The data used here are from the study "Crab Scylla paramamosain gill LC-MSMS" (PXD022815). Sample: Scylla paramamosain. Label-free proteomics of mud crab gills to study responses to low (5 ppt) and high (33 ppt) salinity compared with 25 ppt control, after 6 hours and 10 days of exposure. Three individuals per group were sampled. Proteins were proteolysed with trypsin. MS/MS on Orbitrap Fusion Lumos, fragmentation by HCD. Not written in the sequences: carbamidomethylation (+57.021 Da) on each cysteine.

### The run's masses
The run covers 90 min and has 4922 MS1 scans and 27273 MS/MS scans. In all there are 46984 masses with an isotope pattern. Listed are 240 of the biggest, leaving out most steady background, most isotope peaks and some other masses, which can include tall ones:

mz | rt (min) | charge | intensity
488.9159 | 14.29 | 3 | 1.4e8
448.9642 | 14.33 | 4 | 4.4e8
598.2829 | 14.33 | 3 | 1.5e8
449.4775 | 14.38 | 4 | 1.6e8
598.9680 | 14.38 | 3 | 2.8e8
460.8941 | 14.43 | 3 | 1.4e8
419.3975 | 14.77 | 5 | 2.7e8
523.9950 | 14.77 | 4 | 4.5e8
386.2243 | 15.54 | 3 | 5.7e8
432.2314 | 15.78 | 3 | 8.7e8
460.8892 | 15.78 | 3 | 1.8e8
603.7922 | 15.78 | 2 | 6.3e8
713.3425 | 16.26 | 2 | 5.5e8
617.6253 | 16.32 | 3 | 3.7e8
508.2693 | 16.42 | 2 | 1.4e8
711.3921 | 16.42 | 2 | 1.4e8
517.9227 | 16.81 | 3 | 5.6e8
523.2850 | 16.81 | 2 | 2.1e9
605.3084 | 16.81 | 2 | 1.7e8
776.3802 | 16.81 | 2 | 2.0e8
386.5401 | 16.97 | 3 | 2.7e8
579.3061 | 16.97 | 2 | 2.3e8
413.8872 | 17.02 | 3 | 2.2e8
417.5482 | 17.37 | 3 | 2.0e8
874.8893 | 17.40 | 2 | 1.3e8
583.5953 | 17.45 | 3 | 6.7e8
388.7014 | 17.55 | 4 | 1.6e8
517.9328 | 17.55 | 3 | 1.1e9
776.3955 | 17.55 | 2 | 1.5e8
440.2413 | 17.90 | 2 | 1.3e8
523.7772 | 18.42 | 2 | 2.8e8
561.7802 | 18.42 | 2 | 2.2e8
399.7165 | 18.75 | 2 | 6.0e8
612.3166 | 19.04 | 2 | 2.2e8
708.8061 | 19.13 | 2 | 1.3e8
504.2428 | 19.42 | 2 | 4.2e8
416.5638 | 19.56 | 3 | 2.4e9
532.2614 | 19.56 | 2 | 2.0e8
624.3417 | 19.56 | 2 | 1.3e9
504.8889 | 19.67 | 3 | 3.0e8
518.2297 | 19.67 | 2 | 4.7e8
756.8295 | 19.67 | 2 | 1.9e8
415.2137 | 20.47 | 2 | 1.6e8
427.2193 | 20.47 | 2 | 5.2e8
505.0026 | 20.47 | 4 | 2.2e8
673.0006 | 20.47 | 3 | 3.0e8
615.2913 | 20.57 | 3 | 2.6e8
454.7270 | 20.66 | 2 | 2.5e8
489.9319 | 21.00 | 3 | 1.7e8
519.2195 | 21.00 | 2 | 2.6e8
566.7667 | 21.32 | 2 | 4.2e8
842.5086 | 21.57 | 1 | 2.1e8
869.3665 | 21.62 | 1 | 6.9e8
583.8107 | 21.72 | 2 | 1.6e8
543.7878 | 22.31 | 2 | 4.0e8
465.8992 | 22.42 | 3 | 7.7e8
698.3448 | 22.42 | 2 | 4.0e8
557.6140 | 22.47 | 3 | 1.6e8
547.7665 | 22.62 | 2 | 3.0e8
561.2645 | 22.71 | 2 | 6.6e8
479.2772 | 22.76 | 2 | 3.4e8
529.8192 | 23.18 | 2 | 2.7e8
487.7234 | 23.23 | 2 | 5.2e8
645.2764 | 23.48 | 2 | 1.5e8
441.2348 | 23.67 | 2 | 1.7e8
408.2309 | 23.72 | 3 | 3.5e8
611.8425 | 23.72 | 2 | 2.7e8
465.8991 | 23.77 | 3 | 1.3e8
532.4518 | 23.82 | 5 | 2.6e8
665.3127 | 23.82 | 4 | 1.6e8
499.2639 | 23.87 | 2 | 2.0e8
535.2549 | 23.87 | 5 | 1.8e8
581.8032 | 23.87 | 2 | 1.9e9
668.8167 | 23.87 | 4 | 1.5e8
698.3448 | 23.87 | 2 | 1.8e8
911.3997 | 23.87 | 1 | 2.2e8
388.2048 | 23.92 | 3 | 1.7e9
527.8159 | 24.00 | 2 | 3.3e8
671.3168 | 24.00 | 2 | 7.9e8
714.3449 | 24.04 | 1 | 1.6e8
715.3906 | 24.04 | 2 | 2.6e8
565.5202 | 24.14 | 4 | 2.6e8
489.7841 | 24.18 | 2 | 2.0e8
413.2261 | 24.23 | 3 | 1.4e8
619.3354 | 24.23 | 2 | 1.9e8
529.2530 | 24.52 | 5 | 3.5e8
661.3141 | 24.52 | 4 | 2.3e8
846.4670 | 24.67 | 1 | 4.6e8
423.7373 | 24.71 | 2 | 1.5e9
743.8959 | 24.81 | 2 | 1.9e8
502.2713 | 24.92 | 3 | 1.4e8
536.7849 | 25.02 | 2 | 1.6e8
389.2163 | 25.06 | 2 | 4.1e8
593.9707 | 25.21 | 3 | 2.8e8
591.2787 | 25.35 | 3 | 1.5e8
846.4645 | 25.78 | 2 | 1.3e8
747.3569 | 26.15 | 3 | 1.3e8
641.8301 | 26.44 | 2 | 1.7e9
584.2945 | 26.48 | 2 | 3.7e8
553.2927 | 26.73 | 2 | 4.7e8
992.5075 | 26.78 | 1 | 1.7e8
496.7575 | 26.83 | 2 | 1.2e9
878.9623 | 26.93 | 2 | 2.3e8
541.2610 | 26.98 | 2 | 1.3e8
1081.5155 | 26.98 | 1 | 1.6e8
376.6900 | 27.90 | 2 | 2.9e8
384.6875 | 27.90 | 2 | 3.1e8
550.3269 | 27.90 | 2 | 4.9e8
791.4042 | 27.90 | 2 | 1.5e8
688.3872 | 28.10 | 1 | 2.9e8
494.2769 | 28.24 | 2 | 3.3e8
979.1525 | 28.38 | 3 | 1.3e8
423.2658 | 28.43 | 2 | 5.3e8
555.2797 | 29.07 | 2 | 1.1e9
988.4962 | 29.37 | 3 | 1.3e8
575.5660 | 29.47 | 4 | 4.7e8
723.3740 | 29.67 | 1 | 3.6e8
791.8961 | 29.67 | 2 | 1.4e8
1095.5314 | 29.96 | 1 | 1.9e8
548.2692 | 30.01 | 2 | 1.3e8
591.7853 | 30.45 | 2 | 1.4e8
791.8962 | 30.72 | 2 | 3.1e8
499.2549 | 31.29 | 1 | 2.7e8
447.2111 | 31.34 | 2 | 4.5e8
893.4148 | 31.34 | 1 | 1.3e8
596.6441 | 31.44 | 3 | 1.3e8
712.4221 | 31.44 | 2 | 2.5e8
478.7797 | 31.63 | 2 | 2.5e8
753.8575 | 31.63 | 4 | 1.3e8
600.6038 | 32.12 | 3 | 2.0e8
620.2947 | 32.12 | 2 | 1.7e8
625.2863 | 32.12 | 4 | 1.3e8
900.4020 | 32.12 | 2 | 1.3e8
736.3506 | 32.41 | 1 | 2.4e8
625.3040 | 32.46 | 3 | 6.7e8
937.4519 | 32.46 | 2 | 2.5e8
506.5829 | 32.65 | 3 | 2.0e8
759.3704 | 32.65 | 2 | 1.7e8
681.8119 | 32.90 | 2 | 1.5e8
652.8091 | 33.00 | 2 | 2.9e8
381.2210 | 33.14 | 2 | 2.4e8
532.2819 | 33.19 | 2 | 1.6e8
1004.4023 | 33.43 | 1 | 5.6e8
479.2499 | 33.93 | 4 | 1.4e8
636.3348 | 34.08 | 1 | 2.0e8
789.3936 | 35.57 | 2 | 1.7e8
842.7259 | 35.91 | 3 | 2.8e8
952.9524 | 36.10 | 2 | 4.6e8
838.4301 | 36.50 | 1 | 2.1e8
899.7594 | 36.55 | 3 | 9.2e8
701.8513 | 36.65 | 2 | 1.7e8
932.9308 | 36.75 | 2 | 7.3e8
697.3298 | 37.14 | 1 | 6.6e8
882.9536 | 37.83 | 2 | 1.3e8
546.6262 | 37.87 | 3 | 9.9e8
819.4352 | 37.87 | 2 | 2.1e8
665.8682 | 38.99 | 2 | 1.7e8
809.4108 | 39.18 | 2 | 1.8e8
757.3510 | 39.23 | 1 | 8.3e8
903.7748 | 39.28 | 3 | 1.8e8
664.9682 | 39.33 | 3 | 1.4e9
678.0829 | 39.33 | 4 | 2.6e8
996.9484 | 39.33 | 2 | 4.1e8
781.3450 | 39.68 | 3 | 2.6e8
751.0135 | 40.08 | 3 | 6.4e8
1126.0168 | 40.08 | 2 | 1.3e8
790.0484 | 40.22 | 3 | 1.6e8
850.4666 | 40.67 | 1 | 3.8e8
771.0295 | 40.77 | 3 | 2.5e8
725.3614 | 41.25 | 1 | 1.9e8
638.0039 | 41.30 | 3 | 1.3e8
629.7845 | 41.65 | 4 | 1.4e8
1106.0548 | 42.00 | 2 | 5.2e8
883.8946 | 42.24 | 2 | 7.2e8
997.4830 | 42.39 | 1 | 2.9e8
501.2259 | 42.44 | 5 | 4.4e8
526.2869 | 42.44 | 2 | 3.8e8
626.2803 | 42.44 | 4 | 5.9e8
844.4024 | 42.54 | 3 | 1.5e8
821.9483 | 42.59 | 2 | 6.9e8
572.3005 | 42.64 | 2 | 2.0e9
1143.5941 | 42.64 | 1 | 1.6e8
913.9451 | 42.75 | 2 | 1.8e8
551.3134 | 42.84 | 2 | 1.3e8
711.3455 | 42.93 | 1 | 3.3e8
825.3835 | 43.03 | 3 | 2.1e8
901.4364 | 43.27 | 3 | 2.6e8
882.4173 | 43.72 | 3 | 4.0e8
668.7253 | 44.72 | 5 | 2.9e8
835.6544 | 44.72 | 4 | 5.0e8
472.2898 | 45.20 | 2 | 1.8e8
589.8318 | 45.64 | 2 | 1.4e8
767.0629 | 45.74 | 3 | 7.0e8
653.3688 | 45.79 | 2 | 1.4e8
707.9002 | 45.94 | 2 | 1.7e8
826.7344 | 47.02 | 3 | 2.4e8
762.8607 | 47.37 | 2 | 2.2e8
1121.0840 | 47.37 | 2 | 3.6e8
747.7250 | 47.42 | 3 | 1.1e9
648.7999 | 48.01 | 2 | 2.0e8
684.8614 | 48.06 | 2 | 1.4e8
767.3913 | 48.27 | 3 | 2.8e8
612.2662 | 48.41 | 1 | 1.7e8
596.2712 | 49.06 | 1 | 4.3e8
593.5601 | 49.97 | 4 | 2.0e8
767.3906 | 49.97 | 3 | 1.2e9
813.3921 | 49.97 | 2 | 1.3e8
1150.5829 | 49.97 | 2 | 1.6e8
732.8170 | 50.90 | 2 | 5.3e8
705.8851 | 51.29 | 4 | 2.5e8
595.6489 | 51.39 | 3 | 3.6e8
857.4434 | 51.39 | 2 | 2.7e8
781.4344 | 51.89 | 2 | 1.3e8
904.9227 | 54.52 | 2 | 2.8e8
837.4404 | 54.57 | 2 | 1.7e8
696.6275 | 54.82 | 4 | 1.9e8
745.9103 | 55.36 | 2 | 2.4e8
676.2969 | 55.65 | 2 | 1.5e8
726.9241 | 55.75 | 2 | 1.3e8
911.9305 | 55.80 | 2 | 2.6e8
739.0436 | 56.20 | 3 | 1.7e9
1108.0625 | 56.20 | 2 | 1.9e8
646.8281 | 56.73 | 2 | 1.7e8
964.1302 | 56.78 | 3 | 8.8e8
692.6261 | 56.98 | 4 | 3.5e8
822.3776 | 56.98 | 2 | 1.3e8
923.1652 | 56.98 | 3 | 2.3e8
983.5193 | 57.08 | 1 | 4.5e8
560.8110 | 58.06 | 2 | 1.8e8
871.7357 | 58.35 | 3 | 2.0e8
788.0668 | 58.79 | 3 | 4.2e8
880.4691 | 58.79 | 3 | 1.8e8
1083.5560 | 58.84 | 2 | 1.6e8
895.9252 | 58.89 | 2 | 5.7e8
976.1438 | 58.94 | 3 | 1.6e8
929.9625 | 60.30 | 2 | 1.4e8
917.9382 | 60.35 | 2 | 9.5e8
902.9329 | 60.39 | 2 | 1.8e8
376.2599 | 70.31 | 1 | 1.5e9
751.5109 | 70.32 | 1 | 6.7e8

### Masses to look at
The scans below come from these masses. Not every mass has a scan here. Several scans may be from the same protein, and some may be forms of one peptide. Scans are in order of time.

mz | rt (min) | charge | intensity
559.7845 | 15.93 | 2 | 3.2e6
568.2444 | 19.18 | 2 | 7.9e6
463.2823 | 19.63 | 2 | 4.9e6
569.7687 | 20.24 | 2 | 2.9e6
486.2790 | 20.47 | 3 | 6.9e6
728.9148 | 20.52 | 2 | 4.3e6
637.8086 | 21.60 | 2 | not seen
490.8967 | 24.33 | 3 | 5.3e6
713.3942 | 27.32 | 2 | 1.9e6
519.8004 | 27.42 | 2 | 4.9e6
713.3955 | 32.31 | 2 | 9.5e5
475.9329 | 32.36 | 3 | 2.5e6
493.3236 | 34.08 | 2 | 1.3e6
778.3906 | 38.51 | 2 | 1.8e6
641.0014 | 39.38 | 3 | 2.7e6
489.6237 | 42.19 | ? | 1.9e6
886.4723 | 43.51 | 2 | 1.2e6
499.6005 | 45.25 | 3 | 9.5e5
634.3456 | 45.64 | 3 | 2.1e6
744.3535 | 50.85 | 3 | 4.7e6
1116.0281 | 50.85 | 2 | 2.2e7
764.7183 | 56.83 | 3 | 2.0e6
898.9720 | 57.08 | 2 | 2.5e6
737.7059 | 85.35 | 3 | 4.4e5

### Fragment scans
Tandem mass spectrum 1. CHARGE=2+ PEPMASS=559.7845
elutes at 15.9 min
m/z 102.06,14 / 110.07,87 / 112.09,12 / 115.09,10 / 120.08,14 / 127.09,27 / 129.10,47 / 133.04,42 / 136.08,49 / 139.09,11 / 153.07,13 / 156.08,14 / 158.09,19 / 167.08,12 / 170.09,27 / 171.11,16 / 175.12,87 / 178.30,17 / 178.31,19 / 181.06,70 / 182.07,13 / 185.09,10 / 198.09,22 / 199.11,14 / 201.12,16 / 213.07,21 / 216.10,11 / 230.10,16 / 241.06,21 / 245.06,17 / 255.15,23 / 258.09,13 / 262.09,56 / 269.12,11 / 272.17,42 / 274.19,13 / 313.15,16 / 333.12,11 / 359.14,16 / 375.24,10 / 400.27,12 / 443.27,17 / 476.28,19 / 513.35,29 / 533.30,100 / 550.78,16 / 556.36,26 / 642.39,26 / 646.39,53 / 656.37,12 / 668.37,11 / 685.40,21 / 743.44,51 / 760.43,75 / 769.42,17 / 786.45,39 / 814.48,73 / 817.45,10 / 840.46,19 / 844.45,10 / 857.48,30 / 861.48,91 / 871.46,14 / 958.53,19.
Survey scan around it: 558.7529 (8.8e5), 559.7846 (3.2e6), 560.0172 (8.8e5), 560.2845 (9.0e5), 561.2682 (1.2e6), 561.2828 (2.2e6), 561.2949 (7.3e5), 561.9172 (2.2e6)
Top candidate: CPTNLGTTVR
Match probability: 99%
From: Arginine kinase Scy p 2.0101 (H6VGI3)
Fragment matches:
- y5, 533.30
- y8, 861.48
- y1, 175.12
- y7, 760.43
- y6, 646.39
- a1, 133.04
- y4, 476.28
- y1-NH3, 158.09
- y9, 958.53
- prec-H2O(2+), 550.78
- b3, 359.14
- internal PTN, 313.15
- a2, 230.10
- y2, 274.19
- b2, 258.09
- immonium R-NH3, 112.09
- y3, 375.24
- y8-NH3, 844.45

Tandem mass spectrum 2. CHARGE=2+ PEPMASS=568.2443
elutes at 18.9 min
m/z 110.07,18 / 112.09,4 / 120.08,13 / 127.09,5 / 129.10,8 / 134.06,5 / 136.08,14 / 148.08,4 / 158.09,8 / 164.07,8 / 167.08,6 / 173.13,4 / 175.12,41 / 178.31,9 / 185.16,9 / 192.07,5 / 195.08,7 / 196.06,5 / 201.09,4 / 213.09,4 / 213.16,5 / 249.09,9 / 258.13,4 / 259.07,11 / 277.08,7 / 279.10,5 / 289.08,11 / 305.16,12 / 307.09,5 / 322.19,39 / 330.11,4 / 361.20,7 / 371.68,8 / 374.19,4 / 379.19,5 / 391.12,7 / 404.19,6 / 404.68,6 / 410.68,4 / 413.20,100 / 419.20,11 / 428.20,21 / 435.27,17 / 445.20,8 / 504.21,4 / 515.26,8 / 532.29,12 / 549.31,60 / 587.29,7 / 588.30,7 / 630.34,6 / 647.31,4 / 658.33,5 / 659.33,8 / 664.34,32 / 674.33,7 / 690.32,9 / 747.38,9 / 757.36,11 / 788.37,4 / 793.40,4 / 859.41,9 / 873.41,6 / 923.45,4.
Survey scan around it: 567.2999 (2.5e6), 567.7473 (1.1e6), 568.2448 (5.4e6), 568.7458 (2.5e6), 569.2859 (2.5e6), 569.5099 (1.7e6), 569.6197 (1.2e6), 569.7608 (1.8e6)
Top candidate: EM(ox)AEAPEWR isolated at M+1
Match probability: 50%
Close rivals: anything else (confidence 50%)
From: RNA helicase (O3P69_009134, A0AAW0TAG5), if the peptide is right
Fragment matches:
- y1, 175.12
- b2-H2O, 259.07
- a2, 249.09
- y1-NH3, 158.09
- y5 iso1, 659.33
- y2, 361.20
- b2, 277.08
- y4 iso1, 588.30
- y4, 587.29
- y5, 658.33
- b3-H2O, 330.11
- b2-CH4SO, 213.09
- immonium R-NH3, 112.09

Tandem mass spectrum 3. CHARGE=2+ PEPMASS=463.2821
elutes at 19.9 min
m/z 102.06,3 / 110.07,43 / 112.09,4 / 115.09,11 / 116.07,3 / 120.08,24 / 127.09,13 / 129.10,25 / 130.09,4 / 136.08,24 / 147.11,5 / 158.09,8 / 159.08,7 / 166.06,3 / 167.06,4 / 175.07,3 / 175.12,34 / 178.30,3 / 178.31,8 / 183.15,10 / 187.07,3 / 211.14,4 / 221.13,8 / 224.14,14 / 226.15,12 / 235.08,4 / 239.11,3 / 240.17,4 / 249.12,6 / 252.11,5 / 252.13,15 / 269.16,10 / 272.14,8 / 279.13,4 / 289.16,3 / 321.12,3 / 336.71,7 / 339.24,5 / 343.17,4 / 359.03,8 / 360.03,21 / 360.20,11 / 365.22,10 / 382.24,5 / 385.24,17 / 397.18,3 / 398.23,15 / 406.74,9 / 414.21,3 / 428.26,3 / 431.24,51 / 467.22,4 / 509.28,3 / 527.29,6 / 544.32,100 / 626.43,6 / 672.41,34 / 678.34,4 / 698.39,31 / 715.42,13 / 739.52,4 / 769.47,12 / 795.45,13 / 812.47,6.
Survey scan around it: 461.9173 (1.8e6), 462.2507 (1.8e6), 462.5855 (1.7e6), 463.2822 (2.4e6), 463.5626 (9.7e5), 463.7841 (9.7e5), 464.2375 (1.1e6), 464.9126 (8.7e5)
Top candidate: LPK(carb)LAANR
Match probability: 85%
Close rivals: anything else (confidence 15%)
From: Arginine kinase Scy p 2.0101 (H6VGI3)
Fragment matches:
- y5, 544.32
- y4, 431.24
- y1, 175.12
- y6-NH3, 698.39
- y7-NH3(2+), 398.23
- y7-NH3, 795.45
- y6, 715.42
- y3, 360.20
- a2, 183.15
- b3-NH3, 365.22
- internal PK(carb), 269.16
- y7(2+), 406.74
- y1-NH3, 158.09
- y2-NH3, 272.14
- y7, 812.47
- y5-NH3, 527.29
- b3, 382.24
- immonium R-NH3, 112.09
- b2, 211.14
- y3-NH3, 343.17
- y4-NH3, 414.21
- y2, 289.16

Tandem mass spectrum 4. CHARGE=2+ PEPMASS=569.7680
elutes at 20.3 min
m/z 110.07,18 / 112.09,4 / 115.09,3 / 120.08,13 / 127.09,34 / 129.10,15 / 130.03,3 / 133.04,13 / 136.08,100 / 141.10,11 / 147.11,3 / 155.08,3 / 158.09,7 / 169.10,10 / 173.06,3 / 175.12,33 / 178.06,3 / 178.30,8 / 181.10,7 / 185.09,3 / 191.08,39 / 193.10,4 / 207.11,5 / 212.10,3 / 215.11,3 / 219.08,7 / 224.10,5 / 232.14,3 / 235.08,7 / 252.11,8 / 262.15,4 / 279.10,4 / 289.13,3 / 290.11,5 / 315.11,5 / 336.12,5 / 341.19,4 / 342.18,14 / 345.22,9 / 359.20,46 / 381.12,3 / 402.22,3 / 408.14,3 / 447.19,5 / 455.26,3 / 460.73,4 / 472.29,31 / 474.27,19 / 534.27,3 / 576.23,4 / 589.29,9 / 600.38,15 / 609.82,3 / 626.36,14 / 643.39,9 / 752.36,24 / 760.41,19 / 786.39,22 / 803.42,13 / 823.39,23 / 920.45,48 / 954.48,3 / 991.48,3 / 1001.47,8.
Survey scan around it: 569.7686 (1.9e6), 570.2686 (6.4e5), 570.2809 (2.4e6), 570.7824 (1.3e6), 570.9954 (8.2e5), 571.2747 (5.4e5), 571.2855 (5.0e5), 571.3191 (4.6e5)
Top candidate: M(ox)APAYDELGR
Match probability: 90%
From: Thioredoxin domain-containing protein (O3P69_004457, A0AAW0UC33)
Fragment matches:
- immonium Y, 136.08
- y8, 920.45
- a2, 191.08
- y1, 175.12
- y6, 752.36
- y7, 823.39
- y4, 474.27
- internal AP-CO, 141.10
- internal AP, 169.10
- y5, 589.29
- y3, 345.22
- y1-NH3, 158.09
- b2, 219.08
- internal PAYD, 447.19
- y8(2+), 460.73
- immonium R-NH3, 112.09
- internal PAYDE, 576.23
- internal YD, 279.10
- y2, 232.14
- y9, 991.48
- b2-CH4SO, 155.08
- y2-NH3, 215.11
- internal YDE, 408.14

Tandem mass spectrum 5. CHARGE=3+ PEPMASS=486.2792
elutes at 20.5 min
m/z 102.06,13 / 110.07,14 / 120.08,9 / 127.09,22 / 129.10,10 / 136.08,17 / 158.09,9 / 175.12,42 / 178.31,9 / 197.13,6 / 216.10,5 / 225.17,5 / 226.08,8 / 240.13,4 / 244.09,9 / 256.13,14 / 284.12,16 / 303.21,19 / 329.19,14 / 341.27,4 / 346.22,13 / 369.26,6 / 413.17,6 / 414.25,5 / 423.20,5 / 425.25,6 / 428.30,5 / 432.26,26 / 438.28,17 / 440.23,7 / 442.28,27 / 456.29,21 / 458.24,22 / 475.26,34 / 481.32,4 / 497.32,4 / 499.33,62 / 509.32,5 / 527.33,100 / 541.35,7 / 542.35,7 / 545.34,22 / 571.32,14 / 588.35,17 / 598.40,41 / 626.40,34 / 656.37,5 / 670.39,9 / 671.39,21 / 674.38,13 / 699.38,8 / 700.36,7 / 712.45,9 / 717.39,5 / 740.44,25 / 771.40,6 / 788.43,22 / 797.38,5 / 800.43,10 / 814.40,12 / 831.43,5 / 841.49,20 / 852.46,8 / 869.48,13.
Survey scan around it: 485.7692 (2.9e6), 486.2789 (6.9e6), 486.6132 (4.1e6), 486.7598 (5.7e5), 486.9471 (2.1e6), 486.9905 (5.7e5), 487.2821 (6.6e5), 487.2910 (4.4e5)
Top candidate: RLVSAVNEIEK(carb)R
Match probability: 90%
From: Arginine kinase Scy p 2.0101 (H6VGI3)
Fragment matches:
- b5, 527.33
- a5, 499.33
- y1, 175.12
- a6, 598.40
- b6, 626.40
- y3, 475.26
- b7, 740.44
- y3-NH3, 458.24
- b2-NH3(2+), 127.09
- b4, 456.29
- a8, 841.49
- y4, 588.35
- b4-H2O, 438.28
- y2-NH3, 329.19
- y4-NH3, 571.32
- b8, 869.48
- y2, 346.22
- immonium E, 102.06
- y6-NH3, 814.40
- y1-NH3, 158.09
- a7, 712.45
- internal NE, 244.09
- b8-NH3, 852.46
- y5-H2O, 699.38
- internal NE-H2O, 226.08
- y5-NH3, 700.36
- b3, 369.26
- b5-H2O, 509.32
- y5, 717.39
- internal NE-CO, 216.10
- a4, 428.30
- y6, 831.43
- a3, 341.27

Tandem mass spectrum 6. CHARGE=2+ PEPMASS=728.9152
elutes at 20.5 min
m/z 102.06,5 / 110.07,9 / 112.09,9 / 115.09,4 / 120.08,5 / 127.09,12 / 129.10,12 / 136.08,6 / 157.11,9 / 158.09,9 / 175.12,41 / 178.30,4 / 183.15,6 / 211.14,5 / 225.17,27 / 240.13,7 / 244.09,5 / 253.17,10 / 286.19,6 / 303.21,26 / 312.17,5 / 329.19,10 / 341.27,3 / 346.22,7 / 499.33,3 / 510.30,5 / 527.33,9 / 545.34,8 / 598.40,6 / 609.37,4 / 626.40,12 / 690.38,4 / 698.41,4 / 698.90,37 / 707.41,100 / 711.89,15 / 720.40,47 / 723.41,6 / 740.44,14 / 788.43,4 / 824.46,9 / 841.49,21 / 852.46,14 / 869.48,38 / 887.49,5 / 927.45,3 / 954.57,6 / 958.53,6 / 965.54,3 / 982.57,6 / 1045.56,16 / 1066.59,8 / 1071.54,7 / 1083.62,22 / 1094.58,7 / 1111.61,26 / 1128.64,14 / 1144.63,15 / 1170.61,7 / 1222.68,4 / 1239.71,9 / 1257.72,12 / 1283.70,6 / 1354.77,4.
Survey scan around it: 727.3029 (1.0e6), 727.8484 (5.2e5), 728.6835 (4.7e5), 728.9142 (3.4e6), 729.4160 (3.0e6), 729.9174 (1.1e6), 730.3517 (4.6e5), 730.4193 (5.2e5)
The same neutral mass and time as scan 5, whose b5, b6, b7, b8 and y2 are here too. So this is probably the same peptide, although on its own this scan gives no match.
Top candidate: no peptide assigned

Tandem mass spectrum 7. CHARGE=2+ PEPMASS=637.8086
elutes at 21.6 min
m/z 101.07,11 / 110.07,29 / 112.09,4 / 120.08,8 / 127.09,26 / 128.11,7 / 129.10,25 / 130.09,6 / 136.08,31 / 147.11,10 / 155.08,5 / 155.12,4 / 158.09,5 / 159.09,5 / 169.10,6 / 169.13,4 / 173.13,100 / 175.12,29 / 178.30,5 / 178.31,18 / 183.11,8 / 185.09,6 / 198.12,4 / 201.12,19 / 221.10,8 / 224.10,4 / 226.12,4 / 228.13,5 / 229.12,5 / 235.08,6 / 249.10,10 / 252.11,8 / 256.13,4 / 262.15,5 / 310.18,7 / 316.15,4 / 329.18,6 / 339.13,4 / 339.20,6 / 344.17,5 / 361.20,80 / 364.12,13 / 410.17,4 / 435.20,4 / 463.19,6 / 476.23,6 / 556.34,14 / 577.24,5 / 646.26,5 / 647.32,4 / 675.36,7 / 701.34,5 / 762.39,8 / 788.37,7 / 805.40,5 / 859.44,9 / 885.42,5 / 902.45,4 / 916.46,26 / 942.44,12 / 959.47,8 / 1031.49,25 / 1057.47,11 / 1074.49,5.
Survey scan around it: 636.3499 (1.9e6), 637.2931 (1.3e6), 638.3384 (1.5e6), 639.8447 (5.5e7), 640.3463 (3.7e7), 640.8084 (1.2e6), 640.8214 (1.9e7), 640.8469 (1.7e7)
Top candidate: TVDGPSAK(carb)DWR
Match probability: 90%
From: Glyceraldehyde-3-phosphate dehydrogenase (GAPDH, J7H926)
Fragment matches:
- a2, 173.13
- y2, 361.20
- y1, 175.12
- internal GP-CO, 127.09
- b2, 201.12
- y8-NH3, 942.44
- y9-NH3, 1057.47
- y8, 959.47
- b2-H2O, 183.11
- y6-NH3, 788.37
- internal PS, 185.09
- y3, 476.23
- y2-NH3, 344.17
- y1-NH3, 158.09
- y9, 1074.49
- y6, 805.40
- internal GP, 155.08
- immonium W, 159.09
- y7-NH3, 885.42
- y5-NH3, 701.34
- internal PSA, 256.13
- y7, 902.45
- y4, 647.32
- b3, 316.15
- immonium R-NH3, 112.09

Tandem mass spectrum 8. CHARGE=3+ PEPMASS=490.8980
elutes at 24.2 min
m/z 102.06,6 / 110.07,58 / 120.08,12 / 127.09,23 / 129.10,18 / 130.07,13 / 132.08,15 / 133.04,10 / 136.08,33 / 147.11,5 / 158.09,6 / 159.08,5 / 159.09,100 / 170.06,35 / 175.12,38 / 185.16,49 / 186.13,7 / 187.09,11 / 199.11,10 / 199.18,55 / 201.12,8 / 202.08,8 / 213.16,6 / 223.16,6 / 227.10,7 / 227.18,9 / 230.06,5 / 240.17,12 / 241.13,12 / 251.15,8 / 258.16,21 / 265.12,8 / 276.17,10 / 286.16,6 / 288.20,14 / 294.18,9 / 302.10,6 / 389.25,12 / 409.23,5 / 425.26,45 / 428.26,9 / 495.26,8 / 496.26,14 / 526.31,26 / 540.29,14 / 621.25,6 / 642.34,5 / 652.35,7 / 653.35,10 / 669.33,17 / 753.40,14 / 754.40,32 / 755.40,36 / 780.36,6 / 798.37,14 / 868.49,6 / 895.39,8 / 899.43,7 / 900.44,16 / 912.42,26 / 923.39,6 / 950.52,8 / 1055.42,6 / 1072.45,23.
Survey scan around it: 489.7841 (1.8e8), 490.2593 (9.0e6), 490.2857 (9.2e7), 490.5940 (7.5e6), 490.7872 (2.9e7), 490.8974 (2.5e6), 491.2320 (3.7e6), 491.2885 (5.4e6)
Top candidate: LVWCNEEDHLR
Match probability: 99%
From: Arginine kinase Scy p 2.0101 (H6VGI3)
Fragment matches:
- immonium W, 159.09
- immonium H, 110.07
- a2, 185.16
- y3, 425.26
- y1, 175.12
- y7, 912.42
- y8, 1072.45
- internal VW-CO, 258.16
- y5, 669.33
- y4, 540.29
- y6, 798.37
- y2, 288.20
- immonium C(cam), 133.04
- y7-NH3, 895.39
- internal HL, 251.15
- b2, 213.16
- y6-H2O, 780.36
- y8-NH3, 1055.42
- internal VW, 286.16
- internal HL-CO, 223.16
- immonium E, 102.06
- y1-NH3, 158.09
- y9-NH3(2+), 621.25

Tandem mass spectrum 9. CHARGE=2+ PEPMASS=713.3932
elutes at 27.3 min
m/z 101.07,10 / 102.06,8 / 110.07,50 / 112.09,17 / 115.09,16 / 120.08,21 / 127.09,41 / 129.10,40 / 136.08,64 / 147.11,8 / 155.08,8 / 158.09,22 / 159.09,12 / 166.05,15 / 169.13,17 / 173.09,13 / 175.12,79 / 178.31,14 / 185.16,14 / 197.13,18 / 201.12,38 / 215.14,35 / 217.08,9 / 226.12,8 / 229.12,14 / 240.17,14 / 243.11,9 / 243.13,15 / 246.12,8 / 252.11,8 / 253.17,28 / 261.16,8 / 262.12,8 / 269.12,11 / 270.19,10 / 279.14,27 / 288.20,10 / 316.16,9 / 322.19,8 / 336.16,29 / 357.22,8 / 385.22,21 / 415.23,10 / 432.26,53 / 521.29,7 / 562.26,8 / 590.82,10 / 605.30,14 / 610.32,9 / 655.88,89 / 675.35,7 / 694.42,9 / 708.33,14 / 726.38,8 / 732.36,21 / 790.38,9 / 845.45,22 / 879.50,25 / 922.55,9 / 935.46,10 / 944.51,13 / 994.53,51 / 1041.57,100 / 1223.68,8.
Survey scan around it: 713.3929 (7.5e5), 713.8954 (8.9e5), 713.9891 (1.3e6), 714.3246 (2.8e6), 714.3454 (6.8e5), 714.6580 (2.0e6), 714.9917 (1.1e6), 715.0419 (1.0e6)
Top candidate: DLRPVLGQDVSAR
Match probability: 99%
From: RNA helicase (O3P69_009134, A0AAW0TAG5)
Fragment matches:
- y10, 1041.57
- y12(2+), 655.88
- y1, 175.12
- y4, 432.26
- b9, 994.53
- a2, 201.12
- b8, 879.50
- y1-NH3, 158.09
- y8, 845.45
- y7, 732.36
- b3, 385.22
- internal PV, 197.13
- immonium R-NH3, 112.09
- internal PV-CO, 169.13
- b2, 229.12
- y9, 944.51
- y4-NH3, 415.23
- b11(2+), 590.82
- internal LR, 270.19
- immonium Q, 101.07
- internal PVLGQD, 610.32
- y3-NH3, 316.16
- b6, 694.42
- a3, 357.22
- y6, 675.35
- y10(2+), 521.29

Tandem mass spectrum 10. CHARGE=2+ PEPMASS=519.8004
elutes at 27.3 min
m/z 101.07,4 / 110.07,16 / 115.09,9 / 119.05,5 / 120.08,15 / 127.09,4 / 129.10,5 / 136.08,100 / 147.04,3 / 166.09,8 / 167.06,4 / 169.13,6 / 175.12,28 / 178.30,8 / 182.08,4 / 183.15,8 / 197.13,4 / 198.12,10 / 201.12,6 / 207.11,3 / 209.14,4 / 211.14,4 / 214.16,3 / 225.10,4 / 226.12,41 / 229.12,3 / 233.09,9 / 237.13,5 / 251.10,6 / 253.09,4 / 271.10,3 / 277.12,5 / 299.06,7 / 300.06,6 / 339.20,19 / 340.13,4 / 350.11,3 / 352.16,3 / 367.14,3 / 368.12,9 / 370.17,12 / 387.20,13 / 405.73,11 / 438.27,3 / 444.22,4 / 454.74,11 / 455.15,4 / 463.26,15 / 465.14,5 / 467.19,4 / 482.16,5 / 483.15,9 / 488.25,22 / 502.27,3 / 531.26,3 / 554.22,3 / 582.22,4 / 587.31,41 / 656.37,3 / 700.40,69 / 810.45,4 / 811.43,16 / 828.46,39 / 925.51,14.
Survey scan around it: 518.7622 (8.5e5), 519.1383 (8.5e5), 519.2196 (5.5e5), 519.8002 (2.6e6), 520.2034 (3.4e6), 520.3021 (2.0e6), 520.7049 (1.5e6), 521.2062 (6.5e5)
Top candidate: IPQLVTPDR
Match probability: 99%
From: Serpin domain-containing protein (O3P69_013551, A0AAW0SFW3)
Fragment matches:
- y6, 700.40
- internal PQ, 226.12
- y5, 587.31
- y7, 828.46
- y1, 175.12
- y4, 488.25
- b3, 339.20
- y7-NH3, 811.43
- y8(2+), 463.26
- y8, 925.51
- y3, 387.20
- y3-NH3, 370.17
- y8-NH3(2+), 454.74
- y7-H2O(2+), 405.73
- internal PQ-CO, 198.12
- a2, 183.15
- internal VT, 201.12
- y7-H2O, 810.45
- immonium Q, 101.07
- b2, 211.14
- internal PQLV, 438.27

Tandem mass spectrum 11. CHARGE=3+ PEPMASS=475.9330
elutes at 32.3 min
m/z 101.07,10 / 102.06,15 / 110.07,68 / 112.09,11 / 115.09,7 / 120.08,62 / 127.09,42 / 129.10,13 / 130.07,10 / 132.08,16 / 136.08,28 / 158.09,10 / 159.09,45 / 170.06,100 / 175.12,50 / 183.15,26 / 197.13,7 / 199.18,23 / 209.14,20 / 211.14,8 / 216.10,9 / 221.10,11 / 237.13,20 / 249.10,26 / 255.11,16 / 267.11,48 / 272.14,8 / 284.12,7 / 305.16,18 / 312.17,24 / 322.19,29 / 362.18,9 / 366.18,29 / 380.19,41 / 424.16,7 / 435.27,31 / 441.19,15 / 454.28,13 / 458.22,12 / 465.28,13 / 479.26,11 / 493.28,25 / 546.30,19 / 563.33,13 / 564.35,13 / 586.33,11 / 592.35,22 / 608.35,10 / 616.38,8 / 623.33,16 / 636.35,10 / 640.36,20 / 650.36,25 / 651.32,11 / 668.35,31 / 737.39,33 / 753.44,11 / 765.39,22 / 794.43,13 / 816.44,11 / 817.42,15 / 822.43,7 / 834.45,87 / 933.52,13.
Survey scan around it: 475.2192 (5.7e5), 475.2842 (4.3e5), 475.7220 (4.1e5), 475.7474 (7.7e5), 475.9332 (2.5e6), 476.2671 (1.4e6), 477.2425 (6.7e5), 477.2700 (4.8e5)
Top candidate: LLEHVPSSQIFR
Match probability: 99%
From: RNA helicase (O3P69_009134, A0AAW0TAG5)
Fragment matches:
- y7, 834.45
- immonium H, 110.07
- immonium F, 120.08
- y1, 175.12
- internal LEH, 380.19
- y6, 737.39
- y3, 435.27
- y2, 322.19
- internal EHV, 366.18
- y5, 650.36
- b4, 493.28
- a2, 199.18
- b5, 592.35
- y4-NH3, 546.30
- y2-NH3, 305.16
- immonium E, 102.06
- y7-NH3, 817.42
- a4, 465.28
- y4, 563.33
- y8, 933.52
- a5, 564.35
- y7-H2O, 816.44
- immonium R-NH3, 112.09
- internal LEHV, 479.26
- immonium Q, 101.07
- y1-NH3, 158.09
- internal LEH-H2O, 362.18

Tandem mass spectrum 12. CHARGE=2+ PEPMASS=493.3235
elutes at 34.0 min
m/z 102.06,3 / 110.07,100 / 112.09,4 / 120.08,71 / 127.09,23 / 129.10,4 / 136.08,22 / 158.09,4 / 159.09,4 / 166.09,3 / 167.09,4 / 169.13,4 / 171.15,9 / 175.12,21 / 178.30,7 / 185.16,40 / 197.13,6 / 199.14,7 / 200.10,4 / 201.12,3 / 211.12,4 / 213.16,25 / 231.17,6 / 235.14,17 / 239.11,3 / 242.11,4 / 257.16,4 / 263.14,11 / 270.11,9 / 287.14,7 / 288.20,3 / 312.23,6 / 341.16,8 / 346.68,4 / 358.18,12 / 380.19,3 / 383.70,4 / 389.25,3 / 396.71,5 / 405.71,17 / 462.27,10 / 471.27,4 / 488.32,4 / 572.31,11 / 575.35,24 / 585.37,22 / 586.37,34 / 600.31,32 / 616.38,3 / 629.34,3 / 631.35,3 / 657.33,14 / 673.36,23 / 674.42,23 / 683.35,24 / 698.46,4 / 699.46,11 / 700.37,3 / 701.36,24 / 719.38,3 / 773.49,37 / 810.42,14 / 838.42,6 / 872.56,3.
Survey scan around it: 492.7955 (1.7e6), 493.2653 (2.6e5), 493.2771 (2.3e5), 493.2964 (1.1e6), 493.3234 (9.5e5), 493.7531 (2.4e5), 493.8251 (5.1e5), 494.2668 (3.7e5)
Top candidate: LVVVISTVR
Match probability: 99%
From: RNA helicase (O3P69_009134, A0AAW0TAG5)
Fragment matches:
- a2, 185.16
- y7, 773.49
- b2, 213.16
- y5, 575.35
- y6, 674.42
- y1, 175.12
- y4, 462.27
- b3, 312.23
- y2-NH3, 257.16
- y1-NH3, 158.09
- immonium R-NH3, 112.09
- y8, 872.56

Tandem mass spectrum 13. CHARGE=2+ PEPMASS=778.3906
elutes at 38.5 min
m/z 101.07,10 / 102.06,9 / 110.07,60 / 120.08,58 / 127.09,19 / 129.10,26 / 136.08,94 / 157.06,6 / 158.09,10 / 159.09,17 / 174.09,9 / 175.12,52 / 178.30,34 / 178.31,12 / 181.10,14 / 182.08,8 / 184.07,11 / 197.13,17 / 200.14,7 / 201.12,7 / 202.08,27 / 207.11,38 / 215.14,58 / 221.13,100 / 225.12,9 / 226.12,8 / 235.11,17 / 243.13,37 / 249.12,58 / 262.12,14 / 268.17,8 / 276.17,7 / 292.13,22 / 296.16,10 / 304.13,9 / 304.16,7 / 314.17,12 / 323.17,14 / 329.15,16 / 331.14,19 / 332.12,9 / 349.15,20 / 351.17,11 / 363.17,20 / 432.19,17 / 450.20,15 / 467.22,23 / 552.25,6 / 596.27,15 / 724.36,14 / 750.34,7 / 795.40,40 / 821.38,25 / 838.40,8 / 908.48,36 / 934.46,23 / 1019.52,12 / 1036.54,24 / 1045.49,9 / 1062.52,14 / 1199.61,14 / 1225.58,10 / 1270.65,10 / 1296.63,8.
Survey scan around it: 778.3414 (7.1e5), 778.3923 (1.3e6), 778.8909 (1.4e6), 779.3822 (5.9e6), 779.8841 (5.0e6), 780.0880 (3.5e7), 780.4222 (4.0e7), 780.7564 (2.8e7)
Top candidate: none found

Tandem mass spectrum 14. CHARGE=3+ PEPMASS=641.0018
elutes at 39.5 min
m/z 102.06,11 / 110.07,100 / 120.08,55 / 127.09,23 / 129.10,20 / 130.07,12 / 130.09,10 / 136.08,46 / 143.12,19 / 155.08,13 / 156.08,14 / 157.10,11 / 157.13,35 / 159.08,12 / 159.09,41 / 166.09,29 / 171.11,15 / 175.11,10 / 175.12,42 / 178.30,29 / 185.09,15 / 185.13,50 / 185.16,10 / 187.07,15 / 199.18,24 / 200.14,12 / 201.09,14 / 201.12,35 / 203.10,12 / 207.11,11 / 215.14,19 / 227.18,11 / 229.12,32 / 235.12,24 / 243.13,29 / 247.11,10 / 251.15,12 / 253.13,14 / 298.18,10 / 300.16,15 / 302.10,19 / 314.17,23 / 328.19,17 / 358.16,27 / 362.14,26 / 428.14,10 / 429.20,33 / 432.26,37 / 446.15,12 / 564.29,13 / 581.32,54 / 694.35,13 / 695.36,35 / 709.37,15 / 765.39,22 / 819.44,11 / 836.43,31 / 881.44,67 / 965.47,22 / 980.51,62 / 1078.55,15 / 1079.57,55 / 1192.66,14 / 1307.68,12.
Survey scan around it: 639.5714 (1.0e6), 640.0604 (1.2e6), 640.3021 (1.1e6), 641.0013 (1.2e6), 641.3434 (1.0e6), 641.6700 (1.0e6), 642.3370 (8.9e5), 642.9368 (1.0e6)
Top candidate: IAVGSDADIVVWNPHATR
Match probability: 99%
From: dihydropyrimidinase (O3P69_013398, A0AAW0U365)
Fragment matches:
- immonium H, 110.07
- y7, 881.44
- y8, 980.51
- y9, 1079.57
- y5, 581.32
- b2, 185.13
- y1, 175.12
- immonium W, 159.09
- a2, 157.13
- y6, 695.36
- internal DAD, 302.10
- internal DIV, 328.19
- internal ADI, 300.16
- y10, 1192.66
- y5-NH3, 564.29
- y11, 1307.68

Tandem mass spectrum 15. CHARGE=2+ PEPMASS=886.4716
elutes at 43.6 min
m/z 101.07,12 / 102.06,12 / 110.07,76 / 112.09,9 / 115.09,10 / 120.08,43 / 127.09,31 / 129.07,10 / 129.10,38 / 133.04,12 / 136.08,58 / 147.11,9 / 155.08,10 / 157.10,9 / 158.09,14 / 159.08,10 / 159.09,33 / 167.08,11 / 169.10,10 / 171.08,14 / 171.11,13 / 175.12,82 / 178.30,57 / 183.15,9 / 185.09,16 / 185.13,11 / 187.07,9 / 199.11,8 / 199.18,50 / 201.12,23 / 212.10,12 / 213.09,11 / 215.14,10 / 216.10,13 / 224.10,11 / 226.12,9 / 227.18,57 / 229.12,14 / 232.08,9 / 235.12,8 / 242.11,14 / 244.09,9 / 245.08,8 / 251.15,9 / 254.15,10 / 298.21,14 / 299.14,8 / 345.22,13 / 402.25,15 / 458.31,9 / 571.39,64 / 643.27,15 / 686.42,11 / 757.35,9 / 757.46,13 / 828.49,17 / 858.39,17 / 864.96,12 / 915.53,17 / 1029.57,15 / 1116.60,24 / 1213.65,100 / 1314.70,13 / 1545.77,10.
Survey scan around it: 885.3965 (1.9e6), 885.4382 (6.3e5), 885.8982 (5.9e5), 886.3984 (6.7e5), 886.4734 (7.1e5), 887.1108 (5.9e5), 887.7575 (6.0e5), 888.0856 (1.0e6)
Top candidate: ILACTPSNSAADLIAVR
Match probability: 99%
From: RNA helicase (O3P69_009134, A0AAW0TAG5)
Fragment matches:
- y12, 1213.65
- y1, 175.12
- y5, 571.39
- b2, 227.18
- a2, 199.18
- y11, 1116.60
- y8, 828.49
- y9, 915.53
- y10, 1029.57
- y1-NH3, 158.09
- b3, 298.21
- y3, 345.22
- y7, 757.46
- y13, 1314.70
- immonium C(cam), 133.04
- y6, 686.42
- y15, 1545.77
- y4, 458.31
- immonium R-NH3, 112.09
- internal PSN, 299.14

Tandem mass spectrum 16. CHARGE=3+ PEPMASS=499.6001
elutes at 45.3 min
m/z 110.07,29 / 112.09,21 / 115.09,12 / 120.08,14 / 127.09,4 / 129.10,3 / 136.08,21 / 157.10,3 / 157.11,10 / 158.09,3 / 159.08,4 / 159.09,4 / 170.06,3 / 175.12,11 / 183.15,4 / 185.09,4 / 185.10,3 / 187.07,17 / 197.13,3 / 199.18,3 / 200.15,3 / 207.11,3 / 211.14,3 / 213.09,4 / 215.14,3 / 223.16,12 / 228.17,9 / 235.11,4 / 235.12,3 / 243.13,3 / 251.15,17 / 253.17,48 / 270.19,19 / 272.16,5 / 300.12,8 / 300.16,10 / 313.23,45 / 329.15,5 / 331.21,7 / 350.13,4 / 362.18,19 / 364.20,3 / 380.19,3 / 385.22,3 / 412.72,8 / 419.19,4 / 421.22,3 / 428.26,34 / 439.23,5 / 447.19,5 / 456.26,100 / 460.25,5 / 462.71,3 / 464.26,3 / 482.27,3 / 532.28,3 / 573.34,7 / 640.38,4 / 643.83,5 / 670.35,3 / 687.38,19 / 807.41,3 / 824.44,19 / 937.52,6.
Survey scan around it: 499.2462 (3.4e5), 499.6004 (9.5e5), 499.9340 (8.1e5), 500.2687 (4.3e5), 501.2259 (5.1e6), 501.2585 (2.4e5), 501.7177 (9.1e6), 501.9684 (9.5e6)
Top candidate: LPSDFLHNLEGVR
Match probability: 99%
From: Amine oxidase (O3P69_003917, A0A3G2KVP6)
Fragment matches:
- immonium H, 110.07
- immonium R-NH3, 112.09
- y6, 687.38
- y7, 824.44
- immonium F, 120.08
- y1, 175.12
- internal LEG, 300.16
- y1-H2O, 157.11
- y7(2+), 412.72
- internal PSD, 300.12
- y5, 573.34
- y3, 331.21
- y8, 937.52
- y4, 460.25
- y11(2+), 643.83
- internal PSDF, 447.19
- a2, 183.15
- internal SDF, 350.13
- y1-NH3, 158.09
- y6-NH3, 670.35
- b2, 211.14
- y7-NH3, 807.41

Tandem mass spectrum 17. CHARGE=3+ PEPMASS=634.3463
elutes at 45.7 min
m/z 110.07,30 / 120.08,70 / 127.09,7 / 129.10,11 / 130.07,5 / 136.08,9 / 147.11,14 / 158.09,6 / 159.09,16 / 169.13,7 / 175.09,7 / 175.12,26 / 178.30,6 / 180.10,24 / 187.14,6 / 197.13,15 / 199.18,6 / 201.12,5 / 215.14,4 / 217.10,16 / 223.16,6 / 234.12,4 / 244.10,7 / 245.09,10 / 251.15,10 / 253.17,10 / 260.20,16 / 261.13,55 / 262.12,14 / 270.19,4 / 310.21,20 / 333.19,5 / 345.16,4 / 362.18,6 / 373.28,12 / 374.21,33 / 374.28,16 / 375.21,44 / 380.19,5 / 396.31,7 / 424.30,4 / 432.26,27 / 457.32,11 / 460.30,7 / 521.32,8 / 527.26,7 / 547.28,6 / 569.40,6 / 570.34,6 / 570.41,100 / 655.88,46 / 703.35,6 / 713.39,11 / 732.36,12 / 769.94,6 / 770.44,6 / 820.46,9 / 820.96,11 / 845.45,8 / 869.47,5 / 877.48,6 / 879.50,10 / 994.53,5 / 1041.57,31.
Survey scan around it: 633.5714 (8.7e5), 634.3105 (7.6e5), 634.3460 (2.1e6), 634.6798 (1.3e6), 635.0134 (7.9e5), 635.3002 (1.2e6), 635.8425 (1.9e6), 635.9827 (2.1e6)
Relative to scan 9, this peptide measures about 475.25 Da heavier. Recurring here: scan 9's y1, y4, y7, y8, y10 and y12(2+).
Top candidate: FNTLDLRPVLGQDVSAR
Match probability: 99%
From: RNA helicase (O3P69_009134, A0AAW0TAG5)
Fragment matches:
- immonium F, 120.08
- y12(2+), 655.88
- y10, 1041.57
- y4, 432.26
- y1, 175.12
- internal PVL, 310.21
- b2, 262.12
- y7, 732.36
- y15(2+) iso1, 820.96
- y13(2+), 713.39
- b2-NH3, 245.09
- y15(2+), 820.46
- y8, 845.45
- y5, 547.28
- y16(2+), 877.48
- y14(2+) iso1, 770.44
- y14(2+), 769.94
- y1-NH3, 158.09
- y3, 333.19
- a2, 234.12
- b3-H2O, 345.16

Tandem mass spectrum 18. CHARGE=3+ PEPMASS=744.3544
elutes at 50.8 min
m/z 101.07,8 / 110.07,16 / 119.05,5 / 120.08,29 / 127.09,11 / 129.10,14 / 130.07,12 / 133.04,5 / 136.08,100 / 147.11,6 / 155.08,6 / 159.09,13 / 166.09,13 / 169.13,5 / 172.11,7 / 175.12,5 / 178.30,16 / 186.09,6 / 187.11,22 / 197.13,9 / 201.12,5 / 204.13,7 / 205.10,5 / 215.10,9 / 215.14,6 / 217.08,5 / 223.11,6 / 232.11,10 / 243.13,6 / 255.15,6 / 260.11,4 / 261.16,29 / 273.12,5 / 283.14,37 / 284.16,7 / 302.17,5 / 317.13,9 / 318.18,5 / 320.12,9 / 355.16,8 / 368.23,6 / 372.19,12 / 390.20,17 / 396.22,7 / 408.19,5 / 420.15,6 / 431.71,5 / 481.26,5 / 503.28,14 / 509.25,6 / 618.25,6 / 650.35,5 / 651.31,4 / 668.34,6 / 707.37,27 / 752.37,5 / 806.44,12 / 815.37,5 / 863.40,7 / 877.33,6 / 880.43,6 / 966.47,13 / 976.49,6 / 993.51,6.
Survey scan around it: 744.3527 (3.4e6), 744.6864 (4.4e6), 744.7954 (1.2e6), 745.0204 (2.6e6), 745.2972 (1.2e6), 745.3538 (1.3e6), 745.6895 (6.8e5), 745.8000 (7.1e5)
Top candidate: SSYPGQITGNM(ox)ICVGFLEGGK
Match probability: 85%
Close rivals: anything else (confidence 15%)
From: Trypsin (P00761, Sus scrofa), a common contaminant
Fragment matches:
- immonium Y, 136.08
- internal PGQ, 283.14
- immonium F, 120.08
- y3, 261.16
- y7, 707.37
- y2-NH3, 187.11
- y4, 390.20
- y1-H2O, 129.10
- y5, 503.28
- y9, 966.47
- y4-H2O, 372.19
- y8, 806.44
- internal PG-CO, 127.09
- internal CV-CO, 232.11
- internal CVG, 317.13
- b3-H2O, 320.12
- internal IT-H2O, 197.13
- immonium Q, 101.07
- internal PGQI, 396.22
- y2, 204.13
- internal PG, 155.08
- internal IT, 215.14
- internal LE, 243.13
- y1, 147.11
- internal TGNM(ox), 420.15
- internal GQ, 186.09
- immonium C(cam), 133.04
- internal TGN, 273.12
- internal GF, 205.10
- y6, 650.35
- internal GFL, 318.18
- internal CV, 260.11

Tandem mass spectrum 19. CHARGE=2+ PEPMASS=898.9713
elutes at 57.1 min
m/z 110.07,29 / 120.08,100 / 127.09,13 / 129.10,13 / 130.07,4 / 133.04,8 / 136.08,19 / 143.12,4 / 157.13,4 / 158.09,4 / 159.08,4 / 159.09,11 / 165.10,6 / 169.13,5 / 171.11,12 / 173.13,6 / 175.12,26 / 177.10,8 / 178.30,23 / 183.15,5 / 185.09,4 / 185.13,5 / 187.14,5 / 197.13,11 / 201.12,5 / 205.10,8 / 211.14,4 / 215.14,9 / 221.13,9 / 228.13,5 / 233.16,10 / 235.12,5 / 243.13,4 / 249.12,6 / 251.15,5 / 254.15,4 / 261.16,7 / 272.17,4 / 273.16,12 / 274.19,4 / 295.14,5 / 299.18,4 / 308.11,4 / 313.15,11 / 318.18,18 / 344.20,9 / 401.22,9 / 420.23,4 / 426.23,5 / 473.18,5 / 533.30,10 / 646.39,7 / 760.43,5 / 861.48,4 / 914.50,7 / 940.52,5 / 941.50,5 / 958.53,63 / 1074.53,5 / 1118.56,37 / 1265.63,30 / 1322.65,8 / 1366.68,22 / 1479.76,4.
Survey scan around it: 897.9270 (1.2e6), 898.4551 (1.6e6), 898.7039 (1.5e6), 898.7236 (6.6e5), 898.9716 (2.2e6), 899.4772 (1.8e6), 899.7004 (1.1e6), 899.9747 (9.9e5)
Against scan 1, the neutral mass is about 678.37 Da heavier. Recurring here: scan 1's y1, y2, y5, y6, y7, y8 and y9.
Top candidate: LGFLTFCPTNLGTTVR
Match probability: 99%
From: Arginine kinase Scy p 2.0101 (H6VGI3)
Fragment matches:
- immonium F, 120.08
- y9, 958.53
- y10, 1118.56
- y11, 1265.63
- y1, 175.12
- y12, 1366.68
- b3, 318.18
- b2, 171.11
- internal PTN, 313.15
- internal LT-H2O, 197.13
- internal FL-CO, 233.16
- y5, 533.30
- internal LT, 215.14
- internal TF-CO, 221.13
- internal GF, 205.10
- immonium C(cam), 133.04
- internal GF-CO, 177.10
- internal FL, 261.16
- y6, 646.39
- internal TF, 249.12
- internal TV-CO, 173.13
- internal LT-CO, 187.14
- internal PTNL, 426.23
- y9-H2O, 940.52
- y7, 760.43
- y9-NH3, 941.50
- internal PTN-H2O, 295.14
- internal NL, 228.13
- internal TV, 201.12
- internal CPTN, 473.18
- y1-NH3, 158.09
- y8, 861.48
- a2, 143.12
- y2, 274.19
- internal FC, 308.11
- internal GT, 159.08
- y13, 1479.76

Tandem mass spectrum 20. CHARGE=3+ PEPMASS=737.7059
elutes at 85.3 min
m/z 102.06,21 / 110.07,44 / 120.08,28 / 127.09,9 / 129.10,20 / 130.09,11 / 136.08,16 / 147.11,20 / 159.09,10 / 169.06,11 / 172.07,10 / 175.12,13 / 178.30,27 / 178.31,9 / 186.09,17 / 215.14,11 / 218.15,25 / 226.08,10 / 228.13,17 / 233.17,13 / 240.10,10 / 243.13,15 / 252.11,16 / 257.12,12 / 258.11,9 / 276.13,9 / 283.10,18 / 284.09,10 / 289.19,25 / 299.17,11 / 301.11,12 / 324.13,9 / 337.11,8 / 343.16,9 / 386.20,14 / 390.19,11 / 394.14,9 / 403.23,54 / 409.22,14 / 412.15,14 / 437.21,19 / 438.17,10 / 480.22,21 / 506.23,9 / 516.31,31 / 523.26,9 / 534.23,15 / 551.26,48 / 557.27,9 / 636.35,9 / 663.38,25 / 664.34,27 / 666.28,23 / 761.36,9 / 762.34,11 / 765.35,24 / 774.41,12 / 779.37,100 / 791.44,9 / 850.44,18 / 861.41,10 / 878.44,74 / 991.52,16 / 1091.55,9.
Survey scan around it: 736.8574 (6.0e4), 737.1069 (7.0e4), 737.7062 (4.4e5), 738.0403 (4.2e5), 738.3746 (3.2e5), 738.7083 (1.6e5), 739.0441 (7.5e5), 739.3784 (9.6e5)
Top candidate: LGEHNIDVLEGNEQFINAAK
Match probability: 99%
From: Trypsin (P00761, Sus scrofa), a common contaminant
Fragment matches:
- b7, 779.37
- b8, 878.44
- y4, 403.23
- b5, 551.26
- immonium H, 110.07
- y5, 516.31
- immonium F, 120.08
- b6, 664.34
- y6, 663.38
- y2, 218.15
- y3, 289.19
- internal HNID, 480.22
- immonium E, 102.06
- y1, 147.11
- y1-H2O, 129.10
- b4, 437.21
- internal EGN-H2O, 283.10
- a8, 850.44
- internal NI, 228.13
- internal NA, 186.09
- internal HN, 252.11
- b9, 991.52
- b5-NH3, 534.23
- internal LE, 243.13
- y4-NH3, 386.20
- a4, 409.22
- y7-NH3, 774.41
- internal NAA, 257.12
- internal EGN, 301.11
- internal LE-CO, 215.14
- internal INA, 299.17
- y1-NH3, 130.09
- b7(2+), 390.19
- b7-NH3, 762.34
- b8-NH3, 861.41
- internal GEHN, 438.17
- internal GN, 172.07
- internal EQ-H2O, 240.10
- internal GEH, 324.13
- a6, 636.35
- b7-H2O, 761.36
- b5(2+), 276.13
- y10, 1091.55
- internal EQ, 258.11
- y7, 791.44
- a5, 523.26
- internal NID, 343.16

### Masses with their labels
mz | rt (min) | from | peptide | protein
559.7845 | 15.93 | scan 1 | CPTNLGTTVR | Arginine kinase Scy p 2.0101 (H6VGI3)
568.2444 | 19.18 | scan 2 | EM(ox)AEAPEWR isolated at M+1 (only a guess) | RNA helicase (A0AAW0TAG5), if the peptide is right
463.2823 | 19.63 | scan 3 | LPK(carb)LAANR | Arginine kinase Scy p 2.0101 (H6VGI3)
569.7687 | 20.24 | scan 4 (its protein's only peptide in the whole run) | M(ox)APAYDELGR | Thioredoxin domain-containing protein (A0AAW0UC33) (rests on one peptide)
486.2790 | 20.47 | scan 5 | RLVSAVNEIEK(carb)R | Arginine kinase Scy p 2.0101 (H6VGI3)
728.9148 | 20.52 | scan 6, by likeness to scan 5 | RLVSAVNEIEK(carb)R | Arginine kinase Scy p 2.0101 (H6VGI3)
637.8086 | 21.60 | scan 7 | TVDGPSAK(carb)DWR | GAPDH
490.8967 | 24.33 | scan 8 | LVWCNEEDHLR | Arginine kinase Scy p 2.0101 (H6VGI3)
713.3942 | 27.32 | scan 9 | DLRPVLGQDVSAR | RNA helicase (A0AAW0TAG5)
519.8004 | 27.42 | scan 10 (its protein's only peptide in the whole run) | IPQLVTPDR | Serpin domain-containing protein (A0AAW0SFW3) (rests on one peptide)
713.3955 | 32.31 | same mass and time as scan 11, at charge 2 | LLEHVPSSQIFR | RNA helicase (A0AAW0TAG5)
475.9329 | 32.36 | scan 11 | LLEHVPSSQIFR | RNA helicase (A0AAW0TAG5)
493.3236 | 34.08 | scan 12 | LVVVISTVR | RNA helicase (A0AAW0TAG5)
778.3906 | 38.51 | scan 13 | unassigned | -
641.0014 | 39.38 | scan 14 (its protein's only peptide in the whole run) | IAVGSDADIVVWNPHATR | dihydropyrimidinase (A0AAW0U365) (rests on one peptide)
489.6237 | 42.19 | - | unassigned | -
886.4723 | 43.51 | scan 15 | ILACTPSNSAADLIAVR | RNA helicase (A0AAW0TAG5)
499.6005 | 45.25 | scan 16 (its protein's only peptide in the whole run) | LPSDFLHNLEGVR | Amine oxidase (A0A3G2KVP6) (rests on one peptide)
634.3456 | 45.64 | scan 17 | FNTLDLRPVLGQDVSAR | RNA helicase (A0AAW0TAG5)
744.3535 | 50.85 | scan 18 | SSYPGQITGNM(ox)ICVGFLEGGK | Trypsin (P00761) of Sus scrofa, a contaminant
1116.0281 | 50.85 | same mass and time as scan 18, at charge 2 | SSYPGQITGNM(ox)ICVGFLEGGK | Trypsin (P00761) of Sus scrofa, a contaminant
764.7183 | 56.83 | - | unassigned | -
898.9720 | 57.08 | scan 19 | LGFLTFCPTNLGTTVR | Arginine kinase Scy p 2.0101 (H6VGI3)
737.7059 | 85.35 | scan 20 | LGEHNIDVLEGNEQFINAAK | Trypsin (P00761) of Sus scrofa, a contaminant

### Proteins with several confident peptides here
- Scans 1, 3, 5, 8 and 19: 5 peptides of Arginine kinase Scy p 2.0101 (H6VGI3). These scans cover residues 219-229, 245-256, 265-280 and 287-294 of its 357 residues.
- Scans 9, 11, 12, 15 and 17: 5 peptides of RNA helicase (O3P69_009134, A0AAW0TAG5). These scans cover residues 481-509, 782-790 and 870-886 of its 898 residues. Scan 2 may belong here too.
- Scans 18 and 20: 2 peptides of Trypsin (P00761, Sus scrofa), a common contaminant. These scans cover residues 58-77 and 158-178 of its 231 residues.